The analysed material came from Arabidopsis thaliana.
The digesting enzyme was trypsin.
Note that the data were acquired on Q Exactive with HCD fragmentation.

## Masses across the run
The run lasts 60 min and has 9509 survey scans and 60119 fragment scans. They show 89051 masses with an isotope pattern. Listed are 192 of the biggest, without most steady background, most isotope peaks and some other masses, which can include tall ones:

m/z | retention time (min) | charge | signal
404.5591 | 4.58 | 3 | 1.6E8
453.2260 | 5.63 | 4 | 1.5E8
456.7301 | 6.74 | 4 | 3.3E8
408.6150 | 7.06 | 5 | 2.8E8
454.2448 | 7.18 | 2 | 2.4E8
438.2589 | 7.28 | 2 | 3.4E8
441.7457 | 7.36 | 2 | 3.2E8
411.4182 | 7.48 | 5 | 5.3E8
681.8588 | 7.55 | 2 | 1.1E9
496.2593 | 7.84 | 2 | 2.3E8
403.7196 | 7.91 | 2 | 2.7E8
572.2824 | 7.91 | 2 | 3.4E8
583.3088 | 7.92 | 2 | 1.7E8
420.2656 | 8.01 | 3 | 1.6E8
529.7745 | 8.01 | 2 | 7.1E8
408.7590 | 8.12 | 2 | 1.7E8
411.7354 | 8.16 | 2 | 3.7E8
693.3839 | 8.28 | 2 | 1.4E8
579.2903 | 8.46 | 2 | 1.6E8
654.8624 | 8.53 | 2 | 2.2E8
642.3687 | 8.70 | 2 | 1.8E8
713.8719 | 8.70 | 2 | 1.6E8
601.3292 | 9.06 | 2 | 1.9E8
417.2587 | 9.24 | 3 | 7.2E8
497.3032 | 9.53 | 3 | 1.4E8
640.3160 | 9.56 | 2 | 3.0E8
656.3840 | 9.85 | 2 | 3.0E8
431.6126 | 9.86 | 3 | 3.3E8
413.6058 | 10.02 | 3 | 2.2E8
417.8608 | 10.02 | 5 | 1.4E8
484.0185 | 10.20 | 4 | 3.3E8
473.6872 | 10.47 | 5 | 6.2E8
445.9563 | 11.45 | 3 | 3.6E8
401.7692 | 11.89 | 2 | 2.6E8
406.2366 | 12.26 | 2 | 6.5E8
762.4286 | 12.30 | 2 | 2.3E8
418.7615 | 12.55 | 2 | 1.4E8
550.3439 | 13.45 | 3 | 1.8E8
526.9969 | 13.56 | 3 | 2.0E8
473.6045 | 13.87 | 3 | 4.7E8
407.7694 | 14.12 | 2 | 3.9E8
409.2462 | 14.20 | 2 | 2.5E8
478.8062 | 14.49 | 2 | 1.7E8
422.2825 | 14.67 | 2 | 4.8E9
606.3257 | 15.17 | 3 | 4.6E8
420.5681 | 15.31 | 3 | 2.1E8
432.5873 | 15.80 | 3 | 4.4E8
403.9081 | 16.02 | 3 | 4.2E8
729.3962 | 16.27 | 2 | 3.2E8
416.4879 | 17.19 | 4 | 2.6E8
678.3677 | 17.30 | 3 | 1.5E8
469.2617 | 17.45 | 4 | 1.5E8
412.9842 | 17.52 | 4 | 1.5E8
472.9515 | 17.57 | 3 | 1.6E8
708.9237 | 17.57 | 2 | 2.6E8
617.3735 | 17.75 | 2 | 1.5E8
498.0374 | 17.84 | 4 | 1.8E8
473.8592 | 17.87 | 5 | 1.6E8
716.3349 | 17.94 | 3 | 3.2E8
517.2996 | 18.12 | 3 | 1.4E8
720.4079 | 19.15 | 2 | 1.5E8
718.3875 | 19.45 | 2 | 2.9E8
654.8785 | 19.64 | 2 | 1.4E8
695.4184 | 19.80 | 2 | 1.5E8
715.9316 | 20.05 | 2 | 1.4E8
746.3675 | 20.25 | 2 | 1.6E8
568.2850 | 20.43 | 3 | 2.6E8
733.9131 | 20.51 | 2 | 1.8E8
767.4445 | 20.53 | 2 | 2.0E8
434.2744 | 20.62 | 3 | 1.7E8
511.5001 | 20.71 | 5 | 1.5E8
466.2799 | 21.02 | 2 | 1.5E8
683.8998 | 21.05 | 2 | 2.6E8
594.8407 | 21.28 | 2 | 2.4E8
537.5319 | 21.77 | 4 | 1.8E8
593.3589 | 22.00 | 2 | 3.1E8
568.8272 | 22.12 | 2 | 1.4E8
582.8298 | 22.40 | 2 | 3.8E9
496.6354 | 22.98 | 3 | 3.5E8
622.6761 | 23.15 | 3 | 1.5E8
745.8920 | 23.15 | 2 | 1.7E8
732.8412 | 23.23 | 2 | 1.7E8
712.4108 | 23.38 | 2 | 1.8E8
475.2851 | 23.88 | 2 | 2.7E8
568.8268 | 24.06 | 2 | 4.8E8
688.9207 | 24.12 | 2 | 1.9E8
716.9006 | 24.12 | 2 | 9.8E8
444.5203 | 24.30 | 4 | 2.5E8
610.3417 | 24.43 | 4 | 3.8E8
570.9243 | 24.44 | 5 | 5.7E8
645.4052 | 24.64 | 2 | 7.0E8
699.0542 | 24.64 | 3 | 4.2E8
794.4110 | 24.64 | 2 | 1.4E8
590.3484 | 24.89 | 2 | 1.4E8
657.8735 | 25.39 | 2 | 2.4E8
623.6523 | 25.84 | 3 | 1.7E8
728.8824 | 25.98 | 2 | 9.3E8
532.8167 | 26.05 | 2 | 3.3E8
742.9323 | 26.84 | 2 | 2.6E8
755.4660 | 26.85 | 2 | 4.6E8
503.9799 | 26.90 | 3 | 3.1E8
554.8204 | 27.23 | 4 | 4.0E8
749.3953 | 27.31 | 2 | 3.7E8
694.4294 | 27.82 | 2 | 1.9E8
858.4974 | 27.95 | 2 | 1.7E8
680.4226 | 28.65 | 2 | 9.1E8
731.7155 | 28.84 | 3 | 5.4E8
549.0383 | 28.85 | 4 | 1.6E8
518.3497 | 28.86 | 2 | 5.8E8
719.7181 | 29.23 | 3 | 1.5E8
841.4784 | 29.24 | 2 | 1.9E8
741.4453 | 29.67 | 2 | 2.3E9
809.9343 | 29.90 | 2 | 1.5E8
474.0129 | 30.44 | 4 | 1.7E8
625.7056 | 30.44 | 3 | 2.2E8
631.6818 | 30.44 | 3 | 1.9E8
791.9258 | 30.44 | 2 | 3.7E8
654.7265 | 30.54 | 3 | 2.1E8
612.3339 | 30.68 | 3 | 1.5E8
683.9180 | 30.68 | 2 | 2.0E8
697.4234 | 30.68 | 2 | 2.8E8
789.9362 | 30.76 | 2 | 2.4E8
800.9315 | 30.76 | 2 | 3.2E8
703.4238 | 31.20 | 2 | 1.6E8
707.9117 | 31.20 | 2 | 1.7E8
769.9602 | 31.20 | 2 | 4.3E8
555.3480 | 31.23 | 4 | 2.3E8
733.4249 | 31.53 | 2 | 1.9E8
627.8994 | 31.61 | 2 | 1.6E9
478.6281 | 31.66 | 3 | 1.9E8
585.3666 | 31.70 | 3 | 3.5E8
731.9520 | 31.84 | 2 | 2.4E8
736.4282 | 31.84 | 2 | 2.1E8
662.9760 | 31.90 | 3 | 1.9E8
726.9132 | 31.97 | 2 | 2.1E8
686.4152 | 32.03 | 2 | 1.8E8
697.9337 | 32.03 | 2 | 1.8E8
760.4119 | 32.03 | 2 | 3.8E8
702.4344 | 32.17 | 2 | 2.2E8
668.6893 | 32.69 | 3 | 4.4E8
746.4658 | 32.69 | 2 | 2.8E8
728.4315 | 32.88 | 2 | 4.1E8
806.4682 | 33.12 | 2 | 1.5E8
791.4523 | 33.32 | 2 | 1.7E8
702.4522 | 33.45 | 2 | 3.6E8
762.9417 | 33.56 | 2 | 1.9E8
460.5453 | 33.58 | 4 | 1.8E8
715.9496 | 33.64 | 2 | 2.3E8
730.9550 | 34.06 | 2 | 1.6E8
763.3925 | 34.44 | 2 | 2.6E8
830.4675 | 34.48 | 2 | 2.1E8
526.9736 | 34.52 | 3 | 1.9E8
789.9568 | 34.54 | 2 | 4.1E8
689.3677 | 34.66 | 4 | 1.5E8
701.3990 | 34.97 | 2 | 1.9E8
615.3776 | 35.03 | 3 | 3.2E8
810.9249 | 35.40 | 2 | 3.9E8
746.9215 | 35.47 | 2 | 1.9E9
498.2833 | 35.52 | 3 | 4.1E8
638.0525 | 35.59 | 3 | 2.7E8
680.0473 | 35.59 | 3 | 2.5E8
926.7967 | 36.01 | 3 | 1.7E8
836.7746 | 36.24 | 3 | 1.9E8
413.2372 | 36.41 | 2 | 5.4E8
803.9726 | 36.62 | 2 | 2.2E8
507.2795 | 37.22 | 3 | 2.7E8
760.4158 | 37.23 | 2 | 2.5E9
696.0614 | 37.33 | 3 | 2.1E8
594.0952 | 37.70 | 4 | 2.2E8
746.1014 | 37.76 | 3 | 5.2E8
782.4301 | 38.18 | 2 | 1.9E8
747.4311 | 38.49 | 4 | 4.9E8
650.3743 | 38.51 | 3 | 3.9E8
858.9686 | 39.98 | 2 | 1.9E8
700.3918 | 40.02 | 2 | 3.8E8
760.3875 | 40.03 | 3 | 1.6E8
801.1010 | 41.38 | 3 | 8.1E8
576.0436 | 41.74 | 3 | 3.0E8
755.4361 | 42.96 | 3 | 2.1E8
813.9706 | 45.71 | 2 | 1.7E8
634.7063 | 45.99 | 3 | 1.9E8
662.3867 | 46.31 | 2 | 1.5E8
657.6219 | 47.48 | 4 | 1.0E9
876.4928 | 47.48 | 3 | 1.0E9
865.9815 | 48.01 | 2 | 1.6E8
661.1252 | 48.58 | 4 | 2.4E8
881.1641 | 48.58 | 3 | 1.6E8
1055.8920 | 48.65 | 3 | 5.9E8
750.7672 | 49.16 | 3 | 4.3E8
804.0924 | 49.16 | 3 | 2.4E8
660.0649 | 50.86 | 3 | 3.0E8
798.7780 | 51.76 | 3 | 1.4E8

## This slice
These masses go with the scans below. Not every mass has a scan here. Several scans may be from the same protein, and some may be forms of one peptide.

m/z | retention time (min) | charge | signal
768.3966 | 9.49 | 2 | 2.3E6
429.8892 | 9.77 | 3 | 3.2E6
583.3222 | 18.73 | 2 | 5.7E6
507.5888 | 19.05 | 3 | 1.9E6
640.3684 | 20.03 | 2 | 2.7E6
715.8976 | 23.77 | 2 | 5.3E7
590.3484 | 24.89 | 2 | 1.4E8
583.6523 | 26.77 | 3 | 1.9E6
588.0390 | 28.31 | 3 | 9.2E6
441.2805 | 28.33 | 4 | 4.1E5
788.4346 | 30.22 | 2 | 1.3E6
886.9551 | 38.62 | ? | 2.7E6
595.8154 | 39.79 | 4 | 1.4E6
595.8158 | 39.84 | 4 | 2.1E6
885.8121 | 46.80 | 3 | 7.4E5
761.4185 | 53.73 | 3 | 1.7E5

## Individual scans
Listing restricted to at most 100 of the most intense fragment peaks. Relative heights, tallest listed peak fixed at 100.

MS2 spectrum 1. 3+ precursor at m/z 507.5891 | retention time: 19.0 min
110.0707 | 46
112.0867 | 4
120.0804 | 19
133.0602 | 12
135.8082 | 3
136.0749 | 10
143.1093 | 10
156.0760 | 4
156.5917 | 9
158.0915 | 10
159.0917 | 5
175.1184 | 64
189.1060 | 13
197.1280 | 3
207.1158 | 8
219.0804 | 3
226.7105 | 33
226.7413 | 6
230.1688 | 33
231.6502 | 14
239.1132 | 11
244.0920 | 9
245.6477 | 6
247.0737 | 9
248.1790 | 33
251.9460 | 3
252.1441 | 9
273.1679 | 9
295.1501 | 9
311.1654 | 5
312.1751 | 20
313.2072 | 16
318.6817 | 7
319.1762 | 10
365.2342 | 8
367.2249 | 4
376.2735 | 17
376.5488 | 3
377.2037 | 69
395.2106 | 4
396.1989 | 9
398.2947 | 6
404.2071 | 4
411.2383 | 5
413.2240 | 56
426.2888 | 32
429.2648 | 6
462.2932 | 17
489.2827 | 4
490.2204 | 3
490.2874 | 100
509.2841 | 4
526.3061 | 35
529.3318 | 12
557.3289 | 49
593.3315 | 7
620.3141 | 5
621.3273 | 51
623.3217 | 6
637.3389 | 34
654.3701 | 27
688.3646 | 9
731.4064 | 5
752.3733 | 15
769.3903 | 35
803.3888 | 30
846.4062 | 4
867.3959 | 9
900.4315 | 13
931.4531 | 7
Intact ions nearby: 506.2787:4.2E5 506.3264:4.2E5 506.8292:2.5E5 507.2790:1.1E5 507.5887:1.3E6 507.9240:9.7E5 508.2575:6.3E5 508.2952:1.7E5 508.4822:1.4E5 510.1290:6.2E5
Peaks accounted for: 490.2874 [b2], 377.2037 [b1], 175.1184 [y1], 413.2240 [y3], 621.3273 [b3], 557.3289 [b3-CH4SO], 110.0707 [immonium H], 769.3903 [y6], 526.3061 [y4], 637.3389 [y5-NH3], 230.1688 [whole tag], 426.2888 [b2-CH4SO], 803.3888 [b5-CH4SO], 654.3701 [y5], 312.1751 [y2], 462.2932 [a2], 752.3733 [b4], 900.4315 [y7], 239.1132 [int TH], 158.0915 [y1-NH3], 319.1762 [y5-NH3++], 396.1989 [y3-NH3], 867.3959 [b5], 688.3646 [b4-CH4SO], 156.5917 [y2++], 244.0920 [int DQ], 295.1501 [y2-NH3], 247.0737 [int MD], 207.1158 [y3++], 318.6817 [y5-H2O++], 931.4531 [b6-CH4SO], 593.3315 [a3], 509.2841 [y4-NH3], 112.0867 [immonium R-NH3], 395.2106 [y3-H2O], 219.0804 [int MD-CO]
Best match: (+229.16)-M(+15.99)LMMDQLTHR (prob. 99%)
Source protein: Cytochrome P450 84A1 (CYP84A1, Q42600)

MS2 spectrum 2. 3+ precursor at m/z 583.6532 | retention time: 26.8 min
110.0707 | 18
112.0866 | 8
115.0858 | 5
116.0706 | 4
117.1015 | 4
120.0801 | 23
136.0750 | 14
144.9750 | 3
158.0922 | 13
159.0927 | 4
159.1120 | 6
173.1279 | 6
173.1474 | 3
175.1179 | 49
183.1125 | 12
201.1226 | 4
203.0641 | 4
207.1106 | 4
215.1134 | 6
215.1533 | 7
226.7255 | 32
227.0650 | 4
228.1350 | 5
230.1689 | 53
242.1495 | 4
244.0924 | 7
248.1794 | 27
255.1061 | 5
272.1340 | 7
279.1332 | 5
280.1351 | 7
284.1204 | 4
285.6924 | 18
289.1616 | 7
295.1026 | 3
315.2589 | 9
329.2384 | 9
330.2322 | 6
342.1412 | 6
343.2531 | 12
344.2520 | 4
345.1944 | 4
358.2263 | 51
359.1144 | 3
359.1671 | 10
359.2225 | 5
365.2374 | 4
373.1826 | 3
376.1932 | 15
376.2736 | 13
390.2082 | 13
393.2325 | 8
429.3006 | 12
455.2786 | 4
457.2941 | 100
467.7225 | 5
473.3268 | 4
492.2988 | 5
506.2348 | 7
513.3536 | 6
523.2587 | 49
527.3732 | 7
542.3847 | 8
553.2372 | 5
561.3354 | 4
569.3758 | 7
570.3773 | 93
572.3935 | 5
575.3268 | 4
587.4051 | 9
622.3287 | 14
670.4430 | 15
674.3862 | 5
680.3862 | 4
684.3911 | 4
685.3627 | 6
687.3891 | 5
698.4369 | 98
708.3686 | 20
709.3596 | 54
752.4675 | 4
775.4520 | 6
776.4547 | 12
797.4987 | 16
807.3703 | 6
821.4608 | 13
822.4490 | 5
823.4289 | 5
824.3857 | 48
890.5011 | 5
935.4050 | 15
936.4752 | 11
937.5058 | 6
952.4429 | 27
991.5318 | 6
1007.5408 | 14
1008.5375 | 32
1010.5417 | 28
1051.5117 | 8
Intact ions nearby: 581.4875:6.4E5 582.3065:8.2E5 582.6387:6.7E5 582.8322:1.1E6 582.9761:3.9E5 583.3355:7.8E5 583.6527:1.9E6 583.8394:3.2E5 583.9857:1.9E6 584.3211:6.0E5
Peaks accounted for: 457.2941 [b2], 698.4369 [b4], 570.3773 [b3], 709.3596 [y6], 230.1689 [whole tag], 358.2263 [b1], 523.2587 [y4], 175.1179 [y1], 824.3857 [y7], 952.4429 [y8], 120.0801 [immonium F], 797.4987 [b5], 376.1932 [y3], 670.4430 [a4], 622.3287 [y5], 158.0922 [y1-NH3], 429.3006 [a2], 359.1671 [y3-NH3], 542.3847 [a3], 1051.5117 [y9], 112.0866 [immonium R-NH3], 289.1616 [y2], 506.2348 [y4-NH3], 272.1340 [y2-NH3], 244.0924 [int QD], 330.2322 [a1], 467.7225 [y8-H2O++], 228.1350 [int QV], 159.0927 [y1-NH3 iso1], 203.0641 [int DS], 242.1495 [int LQ]
Best match: (+229.16)-QVLQVQDSVFSNR (prob. 99%)
Source protein: Cytochrome P450 84A1 (CYP84A1, Q42600)

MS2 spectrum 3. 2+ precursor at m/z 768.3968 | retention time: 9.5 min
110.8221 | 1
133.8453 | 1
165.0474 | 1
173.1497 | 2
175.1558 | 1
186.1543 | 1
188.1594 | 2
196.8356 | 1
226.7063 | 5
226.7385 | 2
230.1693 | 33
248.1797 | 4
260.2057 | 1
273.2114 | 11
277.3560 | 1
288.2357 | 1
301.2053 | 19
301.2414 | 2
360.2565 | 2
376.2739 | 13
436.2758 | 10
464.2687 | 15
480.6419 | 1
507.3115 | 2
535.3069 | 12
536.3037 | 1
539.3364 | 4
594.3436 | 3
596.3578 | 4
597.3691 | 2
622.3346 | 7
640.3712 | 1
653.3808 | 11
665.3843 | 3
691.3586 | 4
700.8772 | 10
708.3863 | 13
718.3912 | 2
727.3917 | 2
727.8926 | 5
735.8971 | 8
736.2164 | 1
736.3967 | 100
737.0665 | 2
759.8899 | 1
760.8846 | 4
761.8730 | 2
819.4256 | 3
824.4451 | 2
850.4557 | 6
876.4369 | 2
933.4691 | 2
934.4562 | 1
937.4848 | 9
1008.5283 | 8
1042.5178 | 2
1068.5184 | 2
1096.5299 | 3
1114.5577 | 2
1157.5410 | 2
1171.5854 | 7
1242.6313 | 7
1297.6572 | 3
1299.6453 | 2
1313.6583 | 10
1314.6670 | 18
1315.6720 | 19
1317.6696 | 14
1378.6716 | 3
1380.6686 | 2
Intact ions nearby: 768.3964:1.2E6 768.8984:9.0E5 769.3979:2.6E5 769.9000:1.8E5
Peaks accounted for: 736.3967 [p-CH4SO++], 230.1693 [whole tag], 301.2053 [b1], 464.2687 [b2], 376.2739 [y1], 535.3069 [b3], 653.3808 [y4], 273.2114 [a1], 436.2758 [a2], 937.4848 [y7-CH4SO], 1008.5283 [y8-CH4SO], 1171.5854 [y9-CH4SO], 622.3346 [b4], 850.4557 [y6-CH4SO], 596.3578 [y3], 539.3364 [y2], 594.3436 [a4], 819.4256 [b6-CH4SO], 1096.5299 [b9-CH4SO], 933.4691 [b8-CH4SO], 507.3115 [a3], 597.3691 [y3 iso1], 876.4369 [b7-CH4SO], 759.8899 [p-NH3++], 536.3037 [b3 iso1]
Best match: (+229.16)-AYASNM(+15.99)GGYK(+229.16) (prob. 99%)
Source protein: Glucose-1-phosphate adenylyltransferase small subunit, chloroplastic (APS1, P55228)

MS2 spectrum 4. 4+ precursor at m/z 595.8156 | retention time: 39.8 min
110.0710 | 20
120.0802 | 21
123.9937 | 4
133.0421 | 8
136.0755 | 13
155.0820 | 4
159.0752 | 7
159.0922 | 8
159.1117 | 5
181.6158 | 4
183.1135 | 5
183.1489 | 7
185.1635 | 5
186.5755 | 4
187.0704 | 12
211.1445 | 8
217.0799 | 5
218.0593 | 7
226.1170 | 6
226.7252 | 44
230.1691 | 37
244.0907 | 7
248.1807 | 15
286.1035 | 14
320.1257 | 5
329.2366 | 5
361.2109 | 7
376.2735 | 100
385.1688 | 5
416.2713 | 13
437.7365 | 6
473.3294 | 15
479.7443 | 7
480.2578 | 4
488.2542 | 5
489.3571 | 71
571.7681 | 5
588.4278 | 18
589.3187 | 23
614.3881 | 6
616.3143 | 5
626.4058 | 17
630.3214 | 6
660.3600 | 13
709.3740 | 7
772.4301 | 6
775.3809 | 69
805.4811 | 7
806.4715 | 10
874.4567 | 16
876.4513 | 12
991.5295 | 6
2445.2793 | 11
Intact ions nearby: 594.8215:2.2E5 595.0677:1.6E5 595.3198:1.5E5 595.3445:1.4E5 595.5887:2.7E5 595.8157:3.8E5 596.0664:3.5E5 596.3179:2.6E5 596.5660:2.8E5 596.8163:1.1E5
Peaks accounted for: 376.2735 [y1], 489.3571 [y2], 775.3809 [b5], 230.1691 [whole tag], 589.3187 [b3], 588.4278 [y3], 874.4567 [b6], 660.3600 [b4], 187.0704 [int DA], 133.0421 [immonium C(cam)], 218.0593 [int GC(+57.02)], 244.0907 [int GEG], 805.4811 [y5], 159.0752 [int DA-CO], 361.2109 [b1], 991.5295 [y7], 217.0799 [int TD]
Best match: (+229.16)-MLDADVTDSVIGEGC(+57.02)VIK(+229.16) (prob. 99%)
Source protein: Glucose-1-phosphate adenylyltransferase small subunit, chloroplastic (APS1, P55228)

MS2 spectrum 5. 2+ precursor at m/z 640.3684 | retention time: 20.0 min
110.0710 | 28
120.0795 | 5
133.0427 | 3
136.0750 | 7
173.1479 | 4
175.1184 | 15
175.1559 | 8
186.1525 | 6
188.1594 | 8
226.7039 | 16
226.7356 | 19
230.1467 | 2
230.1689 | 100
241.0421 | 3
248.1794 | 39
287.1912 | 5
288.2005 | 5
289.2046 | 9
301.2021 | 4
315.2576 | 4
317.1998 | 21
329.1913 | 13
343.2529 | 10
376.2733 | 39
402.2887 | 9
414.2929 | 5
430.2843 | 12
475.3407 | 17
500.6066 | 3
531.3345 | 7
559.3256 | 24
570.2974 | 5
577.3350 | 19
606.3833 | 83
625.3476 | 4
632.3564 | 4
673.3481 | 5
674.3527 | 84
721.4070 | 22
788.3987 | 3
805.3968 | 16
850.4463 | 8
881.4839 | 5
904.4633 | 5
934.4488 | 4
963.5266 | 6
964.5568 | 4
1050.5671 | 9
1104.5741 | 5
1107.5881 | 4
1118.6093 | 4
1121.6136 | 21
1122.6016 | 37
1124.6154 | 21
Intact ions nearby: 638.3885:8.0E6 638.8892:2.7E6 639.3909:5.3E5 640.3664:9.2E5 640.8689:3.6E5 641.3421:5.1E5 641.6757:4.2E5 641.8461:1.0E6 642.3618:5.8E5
Peaks accounted for: 230.1689 [whole tag], 674.3527 [b4], 606.3833 [y3], 376.2733 [y1], 559.3256 [b3], 721.4070 [y4], 475.3407 [y2], 805.3968 [b5], 430.2843 [b2], 343.2529 [b1], 402.2887 [a2], 850.4463 [y5], 531.3345 [a3], 904.4633 [b6], 315.2576 [a1]
Best match: (+229.16)-LSEDMVK(+229.16) (prob. 99%)
Source protein: Uncharacterized protein At5g47380 (At5g47380, Q0WNM7)

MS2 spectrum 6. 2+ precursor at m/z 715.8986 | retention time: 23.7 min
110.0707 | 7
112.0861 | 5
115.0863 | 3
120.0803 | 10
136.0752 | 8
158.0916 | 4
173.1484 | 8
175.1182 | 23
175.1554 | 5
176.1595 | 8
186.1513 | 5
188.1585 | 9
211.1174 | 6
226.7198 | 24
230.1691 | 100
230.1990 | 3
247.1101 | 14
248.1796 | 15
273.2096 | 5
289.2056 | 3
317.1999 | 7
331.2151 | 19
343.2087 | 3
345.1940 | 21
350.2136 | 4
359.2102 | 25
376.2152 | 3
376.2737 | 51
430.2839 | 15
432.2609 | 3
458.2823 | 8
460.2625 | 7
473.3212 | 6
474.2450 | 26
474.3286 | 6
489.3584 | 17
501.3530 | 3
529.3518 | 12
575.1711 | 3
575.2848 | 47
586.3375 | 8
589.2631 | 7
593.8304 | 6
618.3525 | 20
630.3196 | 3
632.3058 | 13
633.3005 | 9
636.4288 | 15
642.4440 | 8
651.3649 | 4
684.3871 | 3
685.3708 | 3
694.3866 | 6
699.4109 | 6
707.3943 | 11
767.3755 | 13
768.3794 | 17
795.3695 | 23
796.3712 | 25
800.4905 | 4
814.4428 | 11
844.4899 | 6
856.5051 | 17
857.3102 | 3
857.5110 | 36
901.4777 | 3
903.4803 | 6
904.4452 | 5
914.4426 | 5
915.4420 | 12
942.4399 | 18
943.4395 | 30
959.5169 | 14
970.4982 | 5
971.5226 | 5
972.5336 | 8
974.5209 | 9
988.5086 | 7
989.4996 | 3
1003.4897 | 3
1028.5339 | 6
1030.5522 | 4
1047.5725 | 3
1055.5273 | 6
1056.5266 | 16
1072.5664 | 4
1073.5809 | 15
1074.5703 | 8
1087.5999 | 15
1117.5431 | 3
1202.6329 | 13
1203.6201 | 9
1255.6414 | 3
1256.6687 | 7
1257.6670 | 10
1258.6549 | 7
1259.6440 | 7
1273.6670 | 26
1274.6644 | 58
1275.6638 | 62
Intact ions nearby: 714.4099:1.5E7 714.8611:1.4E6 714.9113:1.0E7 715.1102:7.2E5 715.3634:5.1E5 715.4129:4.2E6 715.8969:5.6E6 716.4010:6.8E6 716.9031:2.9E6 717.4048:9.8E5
Peaks accounted for: 230.1691 [whole tag], 376.2737 [y1], 575.2848 [b3], 359.2102 [b1], 795.3695 [b5], 331.2151 [a1], 942.4399 [b6], 489.3584 [y2], 856.5051 [y5], 636.4288 [y3], 767.3755 [a5], 632.3058 [b4], 707.3943 [p-NH3++], 120.0803 [immonium F], 633.3005 [b4 iso1], 136.0752 [immonium Y], 460.2625 [b2], 1055.5273 [b7], 914.4426 [a6], 971.5226 [y6], 1072.5664 [y7], 432.2609 [a2]
Best match: (+229.16)-ETDGYFIK(+229.16) (prob. 99%)
Source protein: Glucose-1-phosphate adenylyltransferase small subunit, chloroplastic (APS1, P55228)

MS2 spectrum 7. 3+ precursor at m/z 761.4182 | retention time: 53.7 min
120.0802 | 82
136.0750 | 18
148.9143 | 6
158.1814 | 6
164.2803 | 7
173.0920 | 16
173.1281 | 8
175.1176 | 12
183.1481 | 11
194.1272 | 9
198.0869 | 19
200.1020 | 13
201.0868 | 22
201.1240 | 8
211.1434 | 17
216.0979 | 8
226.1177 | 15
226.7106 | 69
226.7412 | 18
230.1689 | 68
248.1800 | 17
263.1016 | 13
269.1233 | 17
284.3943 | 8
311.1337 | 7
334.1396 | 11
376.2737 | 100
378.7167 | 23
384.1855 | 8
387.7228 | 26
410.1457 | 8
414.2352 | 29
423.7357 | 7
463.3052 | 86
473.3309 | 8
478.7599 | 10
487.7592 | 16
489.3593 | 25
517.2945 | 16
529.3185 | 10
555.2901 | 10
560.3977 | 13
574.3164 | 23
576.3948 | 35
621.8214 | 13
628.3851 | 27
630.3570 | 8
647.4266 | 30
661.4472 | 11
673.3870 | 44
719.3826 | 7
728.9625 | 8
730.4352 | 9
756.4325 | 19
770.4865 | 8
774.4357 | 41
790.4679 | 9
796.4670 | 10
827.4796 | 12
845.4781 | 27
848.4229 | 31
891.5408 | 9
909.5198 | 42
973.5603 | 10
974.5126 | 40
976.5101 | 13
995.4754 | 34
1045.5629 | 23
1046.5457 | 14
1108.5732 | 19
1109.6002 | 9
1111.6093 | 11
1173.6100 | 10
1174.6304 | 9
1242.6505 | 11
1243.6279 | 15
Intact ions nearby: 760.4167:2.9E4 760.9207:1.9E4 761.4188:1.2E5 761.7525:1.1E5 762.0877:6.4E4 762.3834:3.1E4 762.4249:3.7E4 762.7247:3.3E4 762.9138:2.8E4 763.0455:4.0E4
Peaks accounted for: 376.2737 [y1], 463.3052 [y2], 120.0802 [immonium F], 230.1689 [whole tag], 673.3870 [b5], 909.5198 [y6], 774.4357 [b6], 974.5126 [b8], 576.3948 [y3], 647.4266 [y4], 845.4781 [b7], 1045.5629 [b9], 574.3164 [b4], 201.0868 [int AE], 198.0869 [int QS-H2O], 756.4325 [b6-H2O], 173.0920 [int TA], 517.2945 [b3], 1243.6279 [b11-NH3], 263.1016 [int FD], 200.1020 [int AQ], 334.1396 [int FDA], 1173.6100 [b10], 1174.6304 [b10 iso1], 173.1281 [int VT-CO], 201.1240 [int VT], 216.0979 [int QS], 719.3826 [y11++]
Best match: (+229.16)-MGVGVTAEAQSIFDALSK(+229.16) (prob. 99%)
Source protein: AD domain-containing protein (At1g24050, A0A178WHV7)

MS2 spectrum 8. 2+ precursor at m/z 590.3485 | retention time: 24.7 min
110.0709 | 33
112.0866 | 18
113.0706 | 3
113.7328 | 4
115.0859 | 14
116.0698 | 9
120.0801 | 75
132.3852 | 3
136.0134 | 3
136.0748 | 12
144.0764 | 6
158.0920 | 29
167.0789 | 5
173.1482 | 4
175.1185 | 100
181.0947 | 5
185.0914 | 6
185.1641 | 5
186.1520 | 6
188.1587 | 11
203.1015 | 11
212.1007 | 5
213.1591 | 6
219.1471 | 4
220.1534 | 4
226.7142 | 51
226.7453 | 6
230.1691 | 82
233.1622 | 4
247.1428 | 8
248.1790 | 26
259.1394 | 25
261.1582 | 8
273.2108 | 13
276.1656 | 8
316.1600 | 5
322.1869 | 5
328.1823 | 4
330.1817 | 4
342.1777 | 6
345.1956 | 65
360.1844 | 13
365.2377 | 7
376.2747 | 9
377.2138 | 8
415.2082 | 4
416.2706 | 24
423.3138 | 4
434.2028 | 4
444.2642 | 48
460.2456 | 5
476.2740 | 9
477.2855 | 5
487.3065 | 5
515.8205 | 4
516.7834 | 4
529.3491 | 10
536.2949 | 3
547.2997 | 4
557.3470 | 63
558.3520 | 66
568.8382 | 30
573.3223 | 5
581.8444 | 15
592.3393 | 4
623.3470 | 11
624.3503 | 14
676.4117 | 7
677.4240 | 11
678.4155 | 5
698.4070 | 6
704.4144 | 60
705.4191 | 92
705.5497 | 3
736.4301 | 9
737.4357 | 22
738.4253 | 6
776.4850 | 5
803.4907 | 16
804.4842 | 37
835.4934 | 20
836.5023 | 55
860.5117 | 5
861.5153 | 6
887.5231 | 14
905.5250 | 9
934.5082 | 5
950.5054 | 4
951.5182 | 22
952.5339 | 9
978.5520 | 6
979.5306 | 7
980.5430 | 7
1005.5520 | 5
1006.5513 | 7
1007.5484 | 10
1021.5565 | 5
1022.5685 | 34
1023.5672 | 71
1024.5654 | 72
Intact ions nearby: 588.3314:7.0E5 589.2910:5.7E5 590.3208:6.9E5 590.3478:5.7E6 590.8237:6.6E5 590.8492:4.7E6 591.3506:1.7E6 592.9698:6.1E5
Peaks accounted for: 175.1185 [y1], 230.1691 [whole tag], 120.0801 [immonium F], 345.1956 [b1], 557.3470 [b3], 704.4144 [b4], 444.2642 [b2], 158.0920 [y1-NH3], 259.1394 [y2-NH3], 416.2706 [a2], 835.4934 [y7], 112.0866 [immonium R-NH3], 803.4907 [b5], 360.1844 [y3-NH3], 623.3470 [y5], 529.3491 [a3], 736.4301 [y6], 476.2740 [y4], 276.1656 [y2], 377.2138 [y3], 676.4117 [a4], 477.2855 [y4 iso1]
Best match: (+229.16)-DVIFVTTR (prob. 99%)
Source protein: Small ribosomal subunit protein eS7x (RPS7C, Q8LD03)

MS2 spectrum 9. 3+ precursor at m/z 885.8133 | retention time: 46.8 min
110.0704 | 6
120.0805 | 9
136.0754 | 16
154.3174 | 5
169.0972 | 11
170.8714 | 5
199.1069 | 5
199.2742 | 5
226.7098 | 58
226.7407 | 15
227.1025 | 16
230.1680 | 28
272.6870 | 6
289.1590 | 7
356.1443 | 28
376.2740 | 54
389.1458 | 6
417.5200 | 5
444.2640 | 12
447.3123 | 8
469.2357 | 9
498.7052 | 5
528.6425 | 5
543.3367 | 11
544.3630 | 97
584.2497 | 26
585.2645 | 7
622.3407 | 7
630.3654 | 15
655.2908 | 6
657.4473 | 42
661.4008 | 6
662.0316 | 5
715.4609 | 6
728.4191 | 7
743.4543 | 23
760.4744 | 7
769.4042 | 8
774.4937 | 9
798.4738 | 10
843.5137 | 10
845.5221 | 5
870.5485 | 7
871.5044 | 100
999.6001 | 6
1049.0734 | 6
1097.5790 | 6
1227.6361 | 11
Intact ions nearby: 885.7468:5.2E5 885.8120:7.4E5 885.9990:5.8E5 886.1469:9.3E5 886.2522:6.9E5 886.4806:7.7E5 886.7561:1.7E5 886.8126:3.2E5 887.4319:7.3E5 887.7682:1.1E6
Peaks accounted for: 871.5044 [b6], 544.3630 [y3], 376.2740 [y1], 657.4473 [y4], 230.1680 [whole tag], 356.1443 [int PEE], 584.2497 [int PEELD], 743.4543 [b5], 227.1025 [int PE], 630.3654 [b4], 444.2640 [b2], 169.0972 [int PA], 543.3367 [b3], 843.5137 [a6], 447.3123 [y2], 870.5485 [y6], 715.4609 [a5], 655.2908 [int PEELDA], 999.6001 [y7], 272.6870 [y3++], 199.1069 [int PE-CO]
Best match: (+229.16)-VDVSLQPEELDAMENVLPAK(+229.16) (prob. 99%)
Source protein: Spliceosome associated protein-like (F17L22.120, Q9SVT1)

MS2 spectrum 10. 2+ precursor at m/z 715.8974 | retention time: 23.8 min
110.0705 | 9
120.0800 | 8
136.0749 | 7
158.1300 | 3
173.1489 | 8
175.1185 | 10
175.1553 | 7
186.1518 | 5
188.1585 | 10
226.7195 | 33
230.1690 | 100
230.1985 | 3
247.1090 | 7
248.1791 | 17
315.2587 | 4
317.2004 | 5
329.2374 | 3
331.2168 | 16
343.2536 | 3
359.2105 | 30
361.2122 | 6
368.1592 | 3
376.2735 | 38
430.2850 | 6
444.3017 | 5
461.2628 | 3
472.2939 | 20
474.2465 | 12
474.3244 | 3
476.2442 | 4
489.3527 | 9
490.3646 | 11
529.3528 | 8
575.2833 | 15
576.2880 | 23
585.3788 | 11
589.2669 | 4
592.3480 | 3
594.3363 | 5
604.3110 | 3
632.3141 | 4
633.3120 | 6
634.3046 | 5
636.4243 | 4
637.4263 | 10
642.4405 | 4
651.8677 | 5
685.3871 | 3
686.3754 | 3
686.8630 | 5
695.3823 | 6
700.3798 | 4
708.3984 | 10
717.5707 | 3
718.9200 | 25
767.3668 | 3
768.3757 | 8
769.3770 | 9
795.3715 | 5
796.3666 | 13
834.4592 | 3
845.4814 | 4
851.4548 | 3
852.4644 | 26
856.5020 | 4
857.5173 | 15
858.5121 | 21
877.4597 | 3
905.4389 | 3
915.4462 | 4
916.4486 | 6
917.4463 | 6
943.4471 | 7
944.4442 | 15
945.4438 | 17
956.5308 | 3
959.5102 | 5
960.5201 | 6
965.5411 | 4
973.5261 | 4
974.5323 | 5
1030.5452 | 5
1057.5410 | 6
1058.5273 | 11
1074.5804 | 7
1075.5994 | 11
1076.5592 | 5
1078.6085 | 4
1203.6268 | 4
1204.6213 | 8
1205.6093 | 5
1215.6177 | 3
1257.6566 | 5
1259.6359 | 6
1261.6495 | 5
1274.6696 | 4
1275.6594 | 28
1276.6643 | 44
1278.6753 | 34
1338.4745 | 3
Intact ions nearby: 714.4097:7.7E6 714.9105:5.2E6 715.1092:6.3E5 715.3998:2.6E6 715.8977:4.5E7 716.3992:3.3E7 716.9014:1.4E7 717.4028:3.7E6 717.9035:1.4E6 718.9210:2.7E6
Same precursor as scan 6 and at about the same time. Shared peaks include that scan's b1, b3, b4, b5, y1, y2, y3 and y5.
Peaks accounted for: 230.1690 [whole tag], 376.2735 [y1], 359.2105 [b1], 331.2168 [a1], 575.2833 [b3], 489.3527 [y2], 120.0800 [immonium F], 136.0749 [immonium Y], 795.3715 [b5], 636.4243 [y3], 632.3141 [b4], 856.5020 [y5], 767.3668 [a5], 604.3110 [a4]
Best match: (+229.16)-ETDGYFIK(+229.16) (prob. 90%)
Source protein: Glucose-1-phosphate adenylyltransferase small subunit, chloroplastic (APS1, P55228)

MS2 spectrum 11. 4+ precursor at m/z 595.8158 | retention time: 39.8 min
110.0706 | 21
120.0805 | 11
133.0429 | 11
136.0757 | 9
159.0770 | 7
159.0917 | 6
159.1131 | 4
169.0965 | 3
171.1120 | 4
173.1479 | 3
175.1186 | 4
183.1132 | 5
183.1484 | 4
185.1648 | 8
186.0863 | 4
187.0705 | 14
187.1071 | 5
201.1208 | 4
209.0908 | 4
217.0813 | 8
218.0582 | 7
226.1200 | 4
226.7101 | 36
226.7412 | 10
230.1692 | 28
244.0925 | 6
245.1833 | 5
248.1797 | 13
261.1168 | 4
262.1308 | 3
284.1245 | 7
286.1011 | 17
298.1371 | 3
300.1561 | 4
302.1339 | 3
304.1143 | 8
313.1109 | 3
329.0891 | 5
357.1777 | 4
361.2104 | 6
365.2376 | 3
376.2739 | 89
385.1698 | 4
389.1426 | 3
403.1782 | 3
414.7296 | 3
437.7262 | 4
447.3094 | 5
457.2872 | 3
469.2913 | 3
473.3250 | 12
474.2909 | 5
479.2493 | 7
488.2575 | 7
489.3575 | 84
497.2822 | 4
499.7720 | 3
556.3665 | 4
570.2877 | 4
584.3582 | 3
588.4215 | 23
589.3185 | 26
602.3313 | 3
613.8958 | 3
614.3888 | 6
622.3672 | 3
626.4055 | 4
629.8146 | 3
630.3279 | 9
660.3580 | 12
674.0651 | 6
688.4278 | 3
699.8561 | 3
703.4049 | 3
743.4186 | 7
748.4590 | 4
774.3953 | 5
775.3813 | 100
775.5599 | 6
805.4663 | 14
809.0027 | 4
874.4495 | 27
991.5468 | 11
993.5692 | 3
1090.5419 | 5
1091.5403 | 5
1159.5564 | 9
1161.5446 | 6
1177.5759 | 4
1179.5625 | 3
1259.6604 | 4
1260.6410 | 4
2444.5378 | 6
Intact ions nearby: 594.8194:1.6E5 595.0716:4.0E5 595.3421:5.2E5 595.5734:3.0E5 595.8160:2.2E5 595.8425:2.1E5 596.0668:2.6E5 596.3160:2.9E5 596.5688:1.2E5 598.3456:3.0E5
The same precursor as scan 4 and at about the same time. The peaks in common include scan 4's b4, b5, b6, y1, y2, y3, y5 and y7.
Peaks accounted for: 775.3813 [b5], 376.2739 [y1], 489.3575 [y2], 230.1692 [whole tag], 874.4495 [b6], 589.3185 [b3], 588.4215 [y3], 286.1011 [int TDS-H2O], 805.4663 [y5], 187.0705 [int DA], 660.3580 [b4], 991.5468 [y7], 133.0429 [immonium C(cam)], 1159.5564 [b9-H2O], 217.0813 [int TD], 304.1143 [int TDS], 284.1245 [int DSV-H2O], 159.0770 [int DA-CO], 218.0582 [int GC(+57.02)], 361.2104 [b1], 244.0925 [int GEG], 474.2909 [b2], 187.1071 [int SV], 1091.5403 [b8 iso1], 183.1132 [int VT-H2O], 245.1833 [y2++], 1090.5419 [b8], 159.1131 [int SV-CO], 748.4590 [y4], 357.1777 [int IGEG], 171.1120 [int IG], 1177.5759 [b9], 201.1208 [int VT], 300.1561 [int LDA], 403.1782 [int VTDS], 302.1339 [int DSV], 169.0965 [int SV-H2O]
Best match: (+229.16)-MLDADVTDSVIGEGC(+57.02)VIK(+229.16) (prob. 99%)
Source protein: Glucose-1-phosphate adenylyltransferase small subunit, chloroplastic (APS1, P55228)

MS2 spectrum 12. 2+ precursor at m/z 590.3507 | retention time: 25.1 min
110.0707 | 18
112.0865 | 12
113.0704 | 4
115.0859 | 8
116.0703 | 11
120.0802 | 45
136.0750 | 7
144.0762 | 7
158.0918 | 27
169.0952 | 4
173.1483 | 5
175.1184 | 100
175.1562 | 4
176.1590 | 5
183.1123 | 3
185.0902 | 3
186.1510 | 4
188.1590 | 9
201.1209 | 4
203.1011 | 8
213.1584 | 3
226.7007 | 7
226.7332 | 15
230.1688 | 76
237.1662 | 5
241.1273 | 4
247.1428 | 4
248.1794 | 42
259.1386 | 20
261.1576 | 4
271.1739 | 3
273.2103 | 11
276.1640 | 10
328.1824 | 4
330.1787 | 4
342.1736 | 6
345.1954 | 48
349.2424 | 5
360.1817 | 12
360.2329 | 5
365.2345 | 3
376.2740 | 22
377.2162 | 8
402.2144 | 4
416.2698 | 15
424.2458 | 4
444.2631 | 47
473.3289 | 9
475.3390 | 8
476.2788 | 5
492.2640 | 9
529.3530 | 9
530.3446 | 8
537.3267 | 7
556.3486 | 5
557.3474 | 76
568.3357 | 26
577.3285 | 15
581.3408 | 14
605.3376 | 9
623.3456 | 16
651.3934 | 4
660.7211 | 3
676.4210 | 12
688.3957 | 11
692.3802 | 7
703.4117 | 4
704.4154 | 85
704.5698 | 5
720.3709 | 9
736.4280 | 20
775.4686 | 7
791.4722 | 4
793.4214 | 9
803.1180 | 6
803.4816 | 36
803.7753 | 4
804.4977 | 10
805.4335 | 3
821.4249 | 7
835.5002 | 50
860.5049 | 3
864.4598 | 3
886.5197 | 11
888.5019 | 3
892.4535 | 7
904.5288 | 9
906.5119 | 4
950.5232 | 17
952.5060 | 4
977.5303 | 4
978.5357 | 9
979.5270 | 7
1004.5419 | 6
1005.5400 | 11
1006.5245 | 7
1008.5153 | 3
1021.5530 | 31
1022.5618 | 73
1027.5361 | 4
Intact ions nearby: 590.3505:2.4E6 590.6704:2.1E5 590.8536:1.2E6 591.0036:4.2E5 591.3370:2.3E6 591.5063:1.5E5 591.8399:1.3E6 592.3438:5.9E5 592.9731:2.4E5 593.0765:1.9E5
The same precursor as scan 8 and at about the same time. Shared peaks include that scan's b5, y1, y2, y3, y4, y5, y6 and y7.
Peaks accounted for: 175.1184 [y1], 704.4154 [b4], 557.3474 [b3], 230.1688 [whole tag], 835.5002 [y7], 345.1954 [b1], 444.2631 [b2], 120.0802 [immonium F], 803.4816 [b5], 158.0918 [y1-NH3], 259.1386 [y2-NH3], 736.4280 [y6], 623.3456 [y5], 416.2698 [a2], 581.3408 [p-H2O++], 360.1817 [y3-NH3], 112.0865 [immonium R-NH3], 676.4210 [a4], 886.5197 [b6-H2O], 804.4977 [b5 iso1], 276.1640 [y2], 904.5288 [b6], 529.3530 [a3], 605.3376 [y5-H2O], 377.2162 [y3], 203.1011 [int TT], 476.2788 [y4], 261.1576 [int IF], 247.1428 [int FV], 201.1209 [int VT], 183.1123 [int VT-H2O], 213.1584 [int VI], 185.0902 [int TT-H2O]
Best match: (+229.16)-DVIFVTTR (prob. 99%)
Source protein: Small ribosomal subunit protein eS7x (RPS7C, Q8LD03)

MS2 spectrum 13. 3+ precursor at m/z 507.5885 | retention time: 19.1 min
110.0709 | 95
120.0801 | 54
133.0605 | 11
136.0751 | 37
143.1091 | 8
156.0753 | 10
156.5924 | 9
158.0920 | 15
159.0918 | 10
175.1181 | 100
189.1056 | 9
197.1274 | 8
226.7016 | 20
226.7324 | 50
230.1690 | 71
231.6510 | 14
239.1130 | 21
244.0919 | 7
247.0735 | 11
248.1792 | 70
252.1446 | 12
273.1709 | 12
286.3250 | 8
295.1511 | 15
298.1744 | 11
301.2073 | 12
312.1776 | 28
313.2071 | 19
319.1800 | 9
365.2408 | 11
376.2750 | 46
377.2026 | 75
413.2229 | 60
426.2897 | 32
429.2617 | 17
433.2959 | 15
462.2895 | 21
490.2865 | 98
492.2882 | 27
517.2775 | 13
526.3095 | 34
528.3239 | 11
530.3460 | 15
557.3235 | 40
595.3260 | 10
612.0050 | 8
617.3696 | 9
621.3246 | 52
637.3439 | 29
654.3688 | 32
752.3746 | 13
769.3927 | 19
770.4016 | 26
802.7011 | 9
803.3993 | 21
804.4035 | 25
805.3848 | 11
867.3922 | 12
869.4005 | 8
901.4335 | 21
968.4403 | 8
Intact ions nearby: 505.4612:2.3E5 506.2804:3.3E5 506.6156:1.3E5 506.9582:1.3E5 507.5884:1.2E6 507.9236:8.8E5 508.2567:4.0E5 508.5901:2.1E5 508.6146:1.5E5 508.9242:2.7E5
Same precursor as scan 1 and at about the same time. Shared peaks include that scan's b5, y1, y2, y2++, y3, y4, y5 and y6.
Peaks accounted for: 175.1181 [y1], 490.2865 [b2], 110.0709 [immonium H], 377.2026 [b1], 230.1690 [whole tag], 413.2229 [y3], 621.3246 [b3], 557.3235 [b3-CH4SO], 526.3095 [y4], 426.2897 [b2-CH4SO], 654.3688 [y5], 637.3439 [y5-NH3], 312.1776 [y2], 803.3993 [b5-CH4SO], 239.1130 [int TH], 462.2895 [a2], 769.3927 [y6], 158.0920 [y1-NH3], 295.1511 [y2-NH3], 752.3746 [b4], 867.3922 [b5], 247.0735 [int MD], 156.5924 [y2++], 319.1800 [y5-NH3++], 244.0919 [int DQ]
Best match: (+229.16)-M(+15.99)LMMDQLTHR (prob. 99%)
Source protein: Cytochrome P450 84A1 (CYP84A1, Q42600)

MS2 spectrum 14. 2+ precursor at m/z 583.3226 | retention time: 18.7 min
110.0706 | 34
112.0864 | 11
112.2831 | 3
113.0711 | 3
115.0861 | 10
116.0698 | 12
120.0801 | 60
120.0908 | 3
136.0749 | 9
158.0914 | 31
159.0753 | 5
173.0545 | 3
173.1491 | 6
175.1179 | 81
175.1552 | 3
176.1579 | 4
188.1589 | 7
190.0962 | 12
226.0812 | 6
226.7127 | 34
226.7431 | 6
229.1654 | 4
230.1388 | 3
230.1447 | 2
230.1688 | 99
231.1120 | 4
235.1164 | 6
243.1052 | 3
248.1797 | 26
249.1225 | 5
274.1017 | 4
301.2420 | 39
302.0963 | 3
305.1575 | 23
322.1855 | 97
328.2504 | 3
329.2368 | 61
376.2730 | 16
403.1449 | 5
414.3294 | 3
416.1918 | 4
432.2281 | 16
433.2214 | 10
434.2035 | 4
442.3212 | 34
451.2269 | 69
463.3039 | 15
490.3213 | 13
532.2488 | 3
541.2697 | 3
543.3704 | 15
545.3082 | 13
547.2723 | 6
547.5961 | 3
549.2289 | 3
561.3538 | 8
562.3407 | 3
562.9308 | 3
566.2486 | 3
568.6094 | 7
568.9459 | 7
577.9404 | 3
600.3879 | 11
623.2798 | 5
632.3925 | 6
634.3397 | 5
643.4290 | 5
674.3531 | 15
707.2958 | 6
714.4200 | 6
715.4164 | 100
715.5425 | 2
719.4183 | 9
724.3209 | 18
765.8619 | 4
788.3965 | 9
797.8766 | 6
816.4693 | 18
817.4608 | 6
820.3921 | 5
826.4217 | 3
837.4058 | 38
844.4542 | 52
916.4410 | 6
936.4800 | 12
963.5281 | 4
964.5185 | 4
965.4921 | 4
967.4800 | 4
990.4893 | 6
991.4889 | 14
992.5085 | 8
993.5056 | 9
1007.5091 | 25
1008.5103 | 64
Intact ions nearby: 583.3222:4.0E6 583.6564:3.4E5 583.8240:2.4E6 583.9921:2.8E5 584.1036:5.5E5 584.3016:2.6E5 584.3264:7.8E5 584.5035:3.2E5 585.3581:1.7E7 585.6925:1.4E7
Peaks accounted for: 715.4164 [b5], 230.1688 [whole tag], 322.1855 [y2], 175.1179 [y1], 451.2269 [y3], 329.2368 [b1], 120.0801 [immonium F], 844.4542 [b6], 301.2420 [a1], 837.4058 [y7], 442.3212 [b2], 158.0914 [y1-NH3], 305.1575 [y2-NH3], 816.4693 [a6], 724.3209 [y6], 543.3704 [b3], 112.0864 [immonium R-NH3], 600.3879 [b4], 433.2214 [y3-H2O], 817.4608 [a6 iso1], 707.2958 [y6-NH3], 403.1449 [int TGDE], 159.0753 [int TG], 623.2798 [y5], 274.1017 [int TGD], 434.2035 [y3-NH3], 302.0963 [int GDE], 549.2289 [y4-NH3], 173.0545 [int GD], 414.3294 [a2], 566.2486 [y4]
Best match: (+229.16)-VITGDEFR (prob. 99%)
Source protein: AD domain-containing protein (At1g24050, A0A178WHV7)

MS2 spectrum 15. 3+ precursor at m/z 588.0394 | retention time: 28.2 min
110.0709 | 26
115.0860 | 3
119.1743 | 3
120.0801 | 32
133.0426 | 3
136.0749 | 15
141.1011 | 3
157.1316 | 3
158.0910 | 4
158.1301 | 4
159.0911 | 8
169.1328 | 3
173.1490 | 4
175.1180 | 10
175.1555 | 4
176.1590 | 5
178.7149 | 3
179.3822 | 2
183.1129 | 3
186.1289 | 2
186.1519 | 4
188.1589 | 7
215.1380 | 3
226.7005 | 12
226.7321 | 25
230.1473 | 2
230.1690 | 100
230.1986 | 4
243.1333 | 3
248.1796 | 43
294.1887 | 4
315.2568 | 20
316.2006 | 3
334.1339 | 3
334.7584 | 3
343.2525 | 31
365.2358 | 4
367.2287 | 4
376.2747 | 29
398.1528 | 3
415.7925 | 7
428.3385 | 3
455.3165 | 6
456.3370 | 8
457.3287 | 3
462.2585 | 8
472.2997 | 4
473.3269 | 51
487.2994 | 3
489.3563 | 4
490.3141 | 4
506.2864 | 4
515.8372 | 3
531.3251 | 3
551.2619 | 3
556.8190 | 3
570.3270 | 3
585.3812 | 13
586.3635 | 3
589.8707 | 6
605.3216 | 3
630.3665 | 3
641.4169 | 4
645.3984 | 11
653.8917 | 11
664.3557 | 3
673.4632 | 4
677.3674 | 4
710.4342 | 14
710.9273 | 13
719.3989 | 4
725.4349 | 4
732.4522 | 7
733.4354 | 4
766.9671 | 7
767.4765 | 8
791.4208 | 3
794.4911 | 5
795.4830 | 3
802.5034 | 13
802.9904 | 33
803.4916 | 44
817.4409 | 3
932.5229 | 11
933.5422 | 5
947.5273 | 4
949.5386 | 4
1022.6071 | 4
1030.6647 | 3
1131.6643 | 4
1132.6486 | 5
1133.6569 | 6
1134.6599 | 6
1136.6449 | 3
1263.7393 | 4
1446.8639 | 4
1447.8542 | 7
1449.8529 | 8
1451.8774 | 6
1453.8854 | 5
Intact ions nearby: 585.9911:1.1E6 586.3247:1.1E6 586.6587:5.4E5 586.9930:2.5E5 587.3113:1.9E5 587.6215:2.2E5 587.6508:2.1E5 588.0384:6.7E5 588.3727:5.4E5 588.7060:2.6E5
Peaks accounted for: 230.1690 [whole tag], 473.3269 [y2], 803.4916 [b5], 120.0801 [immonium F], 343.2525 [b1], 376.2747 [y1], 315.2568 [a1], 710.4342 [y8++], 585.3812 [b3], 710.9273 [y8++ iso1], 653.8917 [y7++], 645.3984 [b7++], 932.5229 [b6], 456.3370 [b2], 732.4522 [b4], 415.7925 [y3++], 455.3165 [y2-H2O], 933.5422 [b6 iso1], 428.3385 [a2], 1030.6647 [y5], 515.8372 [y5++]
Best match: (+229.16)-IIEFAEK(+229.16)PK(+229.16) (prob. 99%)
Source protein: Glucose-1-phosphate adenylyltransferase small subunit, chloroplastic (APS1, P55228)

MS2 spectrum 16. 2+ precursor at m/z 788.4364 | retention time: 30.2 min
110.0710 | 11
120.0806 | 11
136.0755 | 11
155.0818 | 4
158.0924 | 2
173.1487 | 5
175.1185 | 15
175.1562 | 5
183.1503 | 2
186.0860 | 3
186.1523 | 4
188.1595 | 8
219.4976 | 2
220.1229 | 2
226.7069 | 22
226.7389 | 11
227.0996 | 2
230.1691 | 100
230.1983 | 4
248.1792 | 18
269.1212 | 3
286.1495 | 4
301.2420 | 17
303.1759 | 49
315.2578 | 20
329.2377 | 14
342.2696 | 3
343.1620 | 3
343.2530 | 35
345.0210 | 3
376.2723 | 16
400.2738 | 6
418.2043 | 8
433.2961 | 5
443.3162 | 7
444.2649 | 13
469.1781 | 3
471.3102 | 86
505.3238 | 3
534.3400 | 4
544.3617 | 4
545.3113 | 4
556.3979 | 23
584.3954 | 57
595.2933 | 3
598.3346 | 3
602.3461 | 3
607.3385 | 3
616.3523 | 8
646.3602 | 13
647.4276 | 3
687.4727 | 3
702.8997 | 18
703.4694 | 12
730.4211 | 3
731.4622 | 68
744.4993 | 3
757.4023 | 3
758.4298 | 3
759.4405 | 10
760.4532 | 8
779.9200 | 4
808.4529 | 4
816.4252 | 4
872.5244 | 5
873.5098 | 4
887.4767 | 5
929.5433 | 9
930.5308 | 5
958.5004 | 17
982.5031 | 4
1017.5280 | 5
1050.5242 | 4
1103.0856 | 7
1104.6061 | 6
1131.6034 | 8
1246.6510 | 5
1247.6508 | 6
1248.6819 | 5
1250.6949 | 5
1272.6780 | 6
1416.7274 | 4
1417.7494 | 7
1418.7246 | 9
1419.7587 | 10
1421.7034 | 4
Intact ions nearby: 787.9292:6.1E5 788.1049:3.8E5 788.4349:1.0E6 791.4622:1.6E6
Peaks accounted for: 230.1691 [whole tag], 303.1759 [y2], 301.2420 [a1], 175.1185 [y1], 329.2377 [b1], 646.3602 [b4], 444.2649 [b2], 759.4405 [b5], 929.5433 [b7], 418.2043 [y3], 1131.6034 [y10], 760.4532 [b5 iso1], 1272.6780 [b10], 872.5244 [b6], 816.4252 [y7], 286.1495 [y2-NH3], 545.3113 [b3], 343.1620 [y6-H2O++], 158.0924 [y1-NH3]
Best match: (+229.16)-VDTTILGLDDQR isolated at M+1 (prob. 90%)
Source protein: Glucose-1-phosphate adenylyltransferase small subunit, chloroplastic (APS1, P55228)

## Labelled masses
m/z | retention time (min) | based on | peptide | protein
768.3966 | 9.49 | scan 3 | (+229.16)-AYASNM(+15.99)GGYK(+229.16) | APS1
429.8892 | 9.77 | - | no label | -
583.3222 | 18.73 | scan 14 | (+229.16)-VITGDEFR | AD domain-containing protein (A0A178WHV7)
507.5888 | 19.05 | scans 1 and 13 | (+229.16)-M(+15.99)LMMDQLTHR | CYP84A1
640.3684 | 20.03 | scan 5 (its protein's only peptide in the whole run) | (+229.16)-LSEDMVK(+229.16) | Uncharacterized protein At5g47380 (Q0WNM7) (rests on one peptide)
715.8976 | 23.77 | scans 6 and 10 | (+229.16)-ETDGYFIK(+229.16) | APS1
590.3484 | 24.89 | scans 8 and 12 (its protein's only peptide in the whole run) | (+229.16)-DVIFVTTR | RPS7C (rests on one peptide)
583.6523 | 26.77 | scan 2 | (+229.16)-QVLQVQDSVFSNR | CYP84A1
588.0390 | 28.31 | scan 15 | (+229.16)-IIEFAEK(+229.16)PK(+229.16) | APS1
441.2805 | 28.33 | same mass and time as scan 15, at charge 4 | (+229.16)-IIEFAEK(+229.16)PK(+229.16) | APS1
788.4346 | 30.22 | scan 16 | (+229.16)-VDTTILGLDDQR isolated at M+1 | APS1
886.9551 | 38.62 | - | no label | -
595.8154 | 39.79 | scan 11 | (+229.16)-MLDADVTDSVIGEGC(+57.02)VIK(+229.16) | APS1
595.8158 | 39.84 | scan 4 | (+229.16)-MLDADVTDSVIGEGC(+57.02)VIK(+229.16) | APS1
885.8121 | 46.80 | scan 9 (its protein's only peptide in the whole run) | (+229.16)-VDVSLQPEELDAMENVLPAK(+229.16) | F17L22.120 (rests on one peptide)
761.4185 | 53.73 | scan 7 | (+229.16)-MGVGVTAEAQSIFDALSK(+229.16) | AD domain-containing protein (A0A178WHV7)

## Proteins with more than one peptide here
- Scans 1, 2 and 13: 2 peptides of Cytochrome P450 84A1 (CYP84A1, Q42600). These scans cover residues 53-62 and 95-107 of its 520 residues.
- Scans 3, 4, 6, 10, 11, 15 and 16: 5 peptides of Glucose-1-phosphate adenylyltransferase small subunit, chloroplastic (APS1, P55228). These scans cover residues 157-166, 261-269, 278-289, 392-409 and 495-502 of its 520 residues.
- Scans 7 and 14: 2 peptides of AD domain-containing protein (At1g24050, A0A178WHV7). These scans cover residues 29-36 and 116-133 of its 188 residues.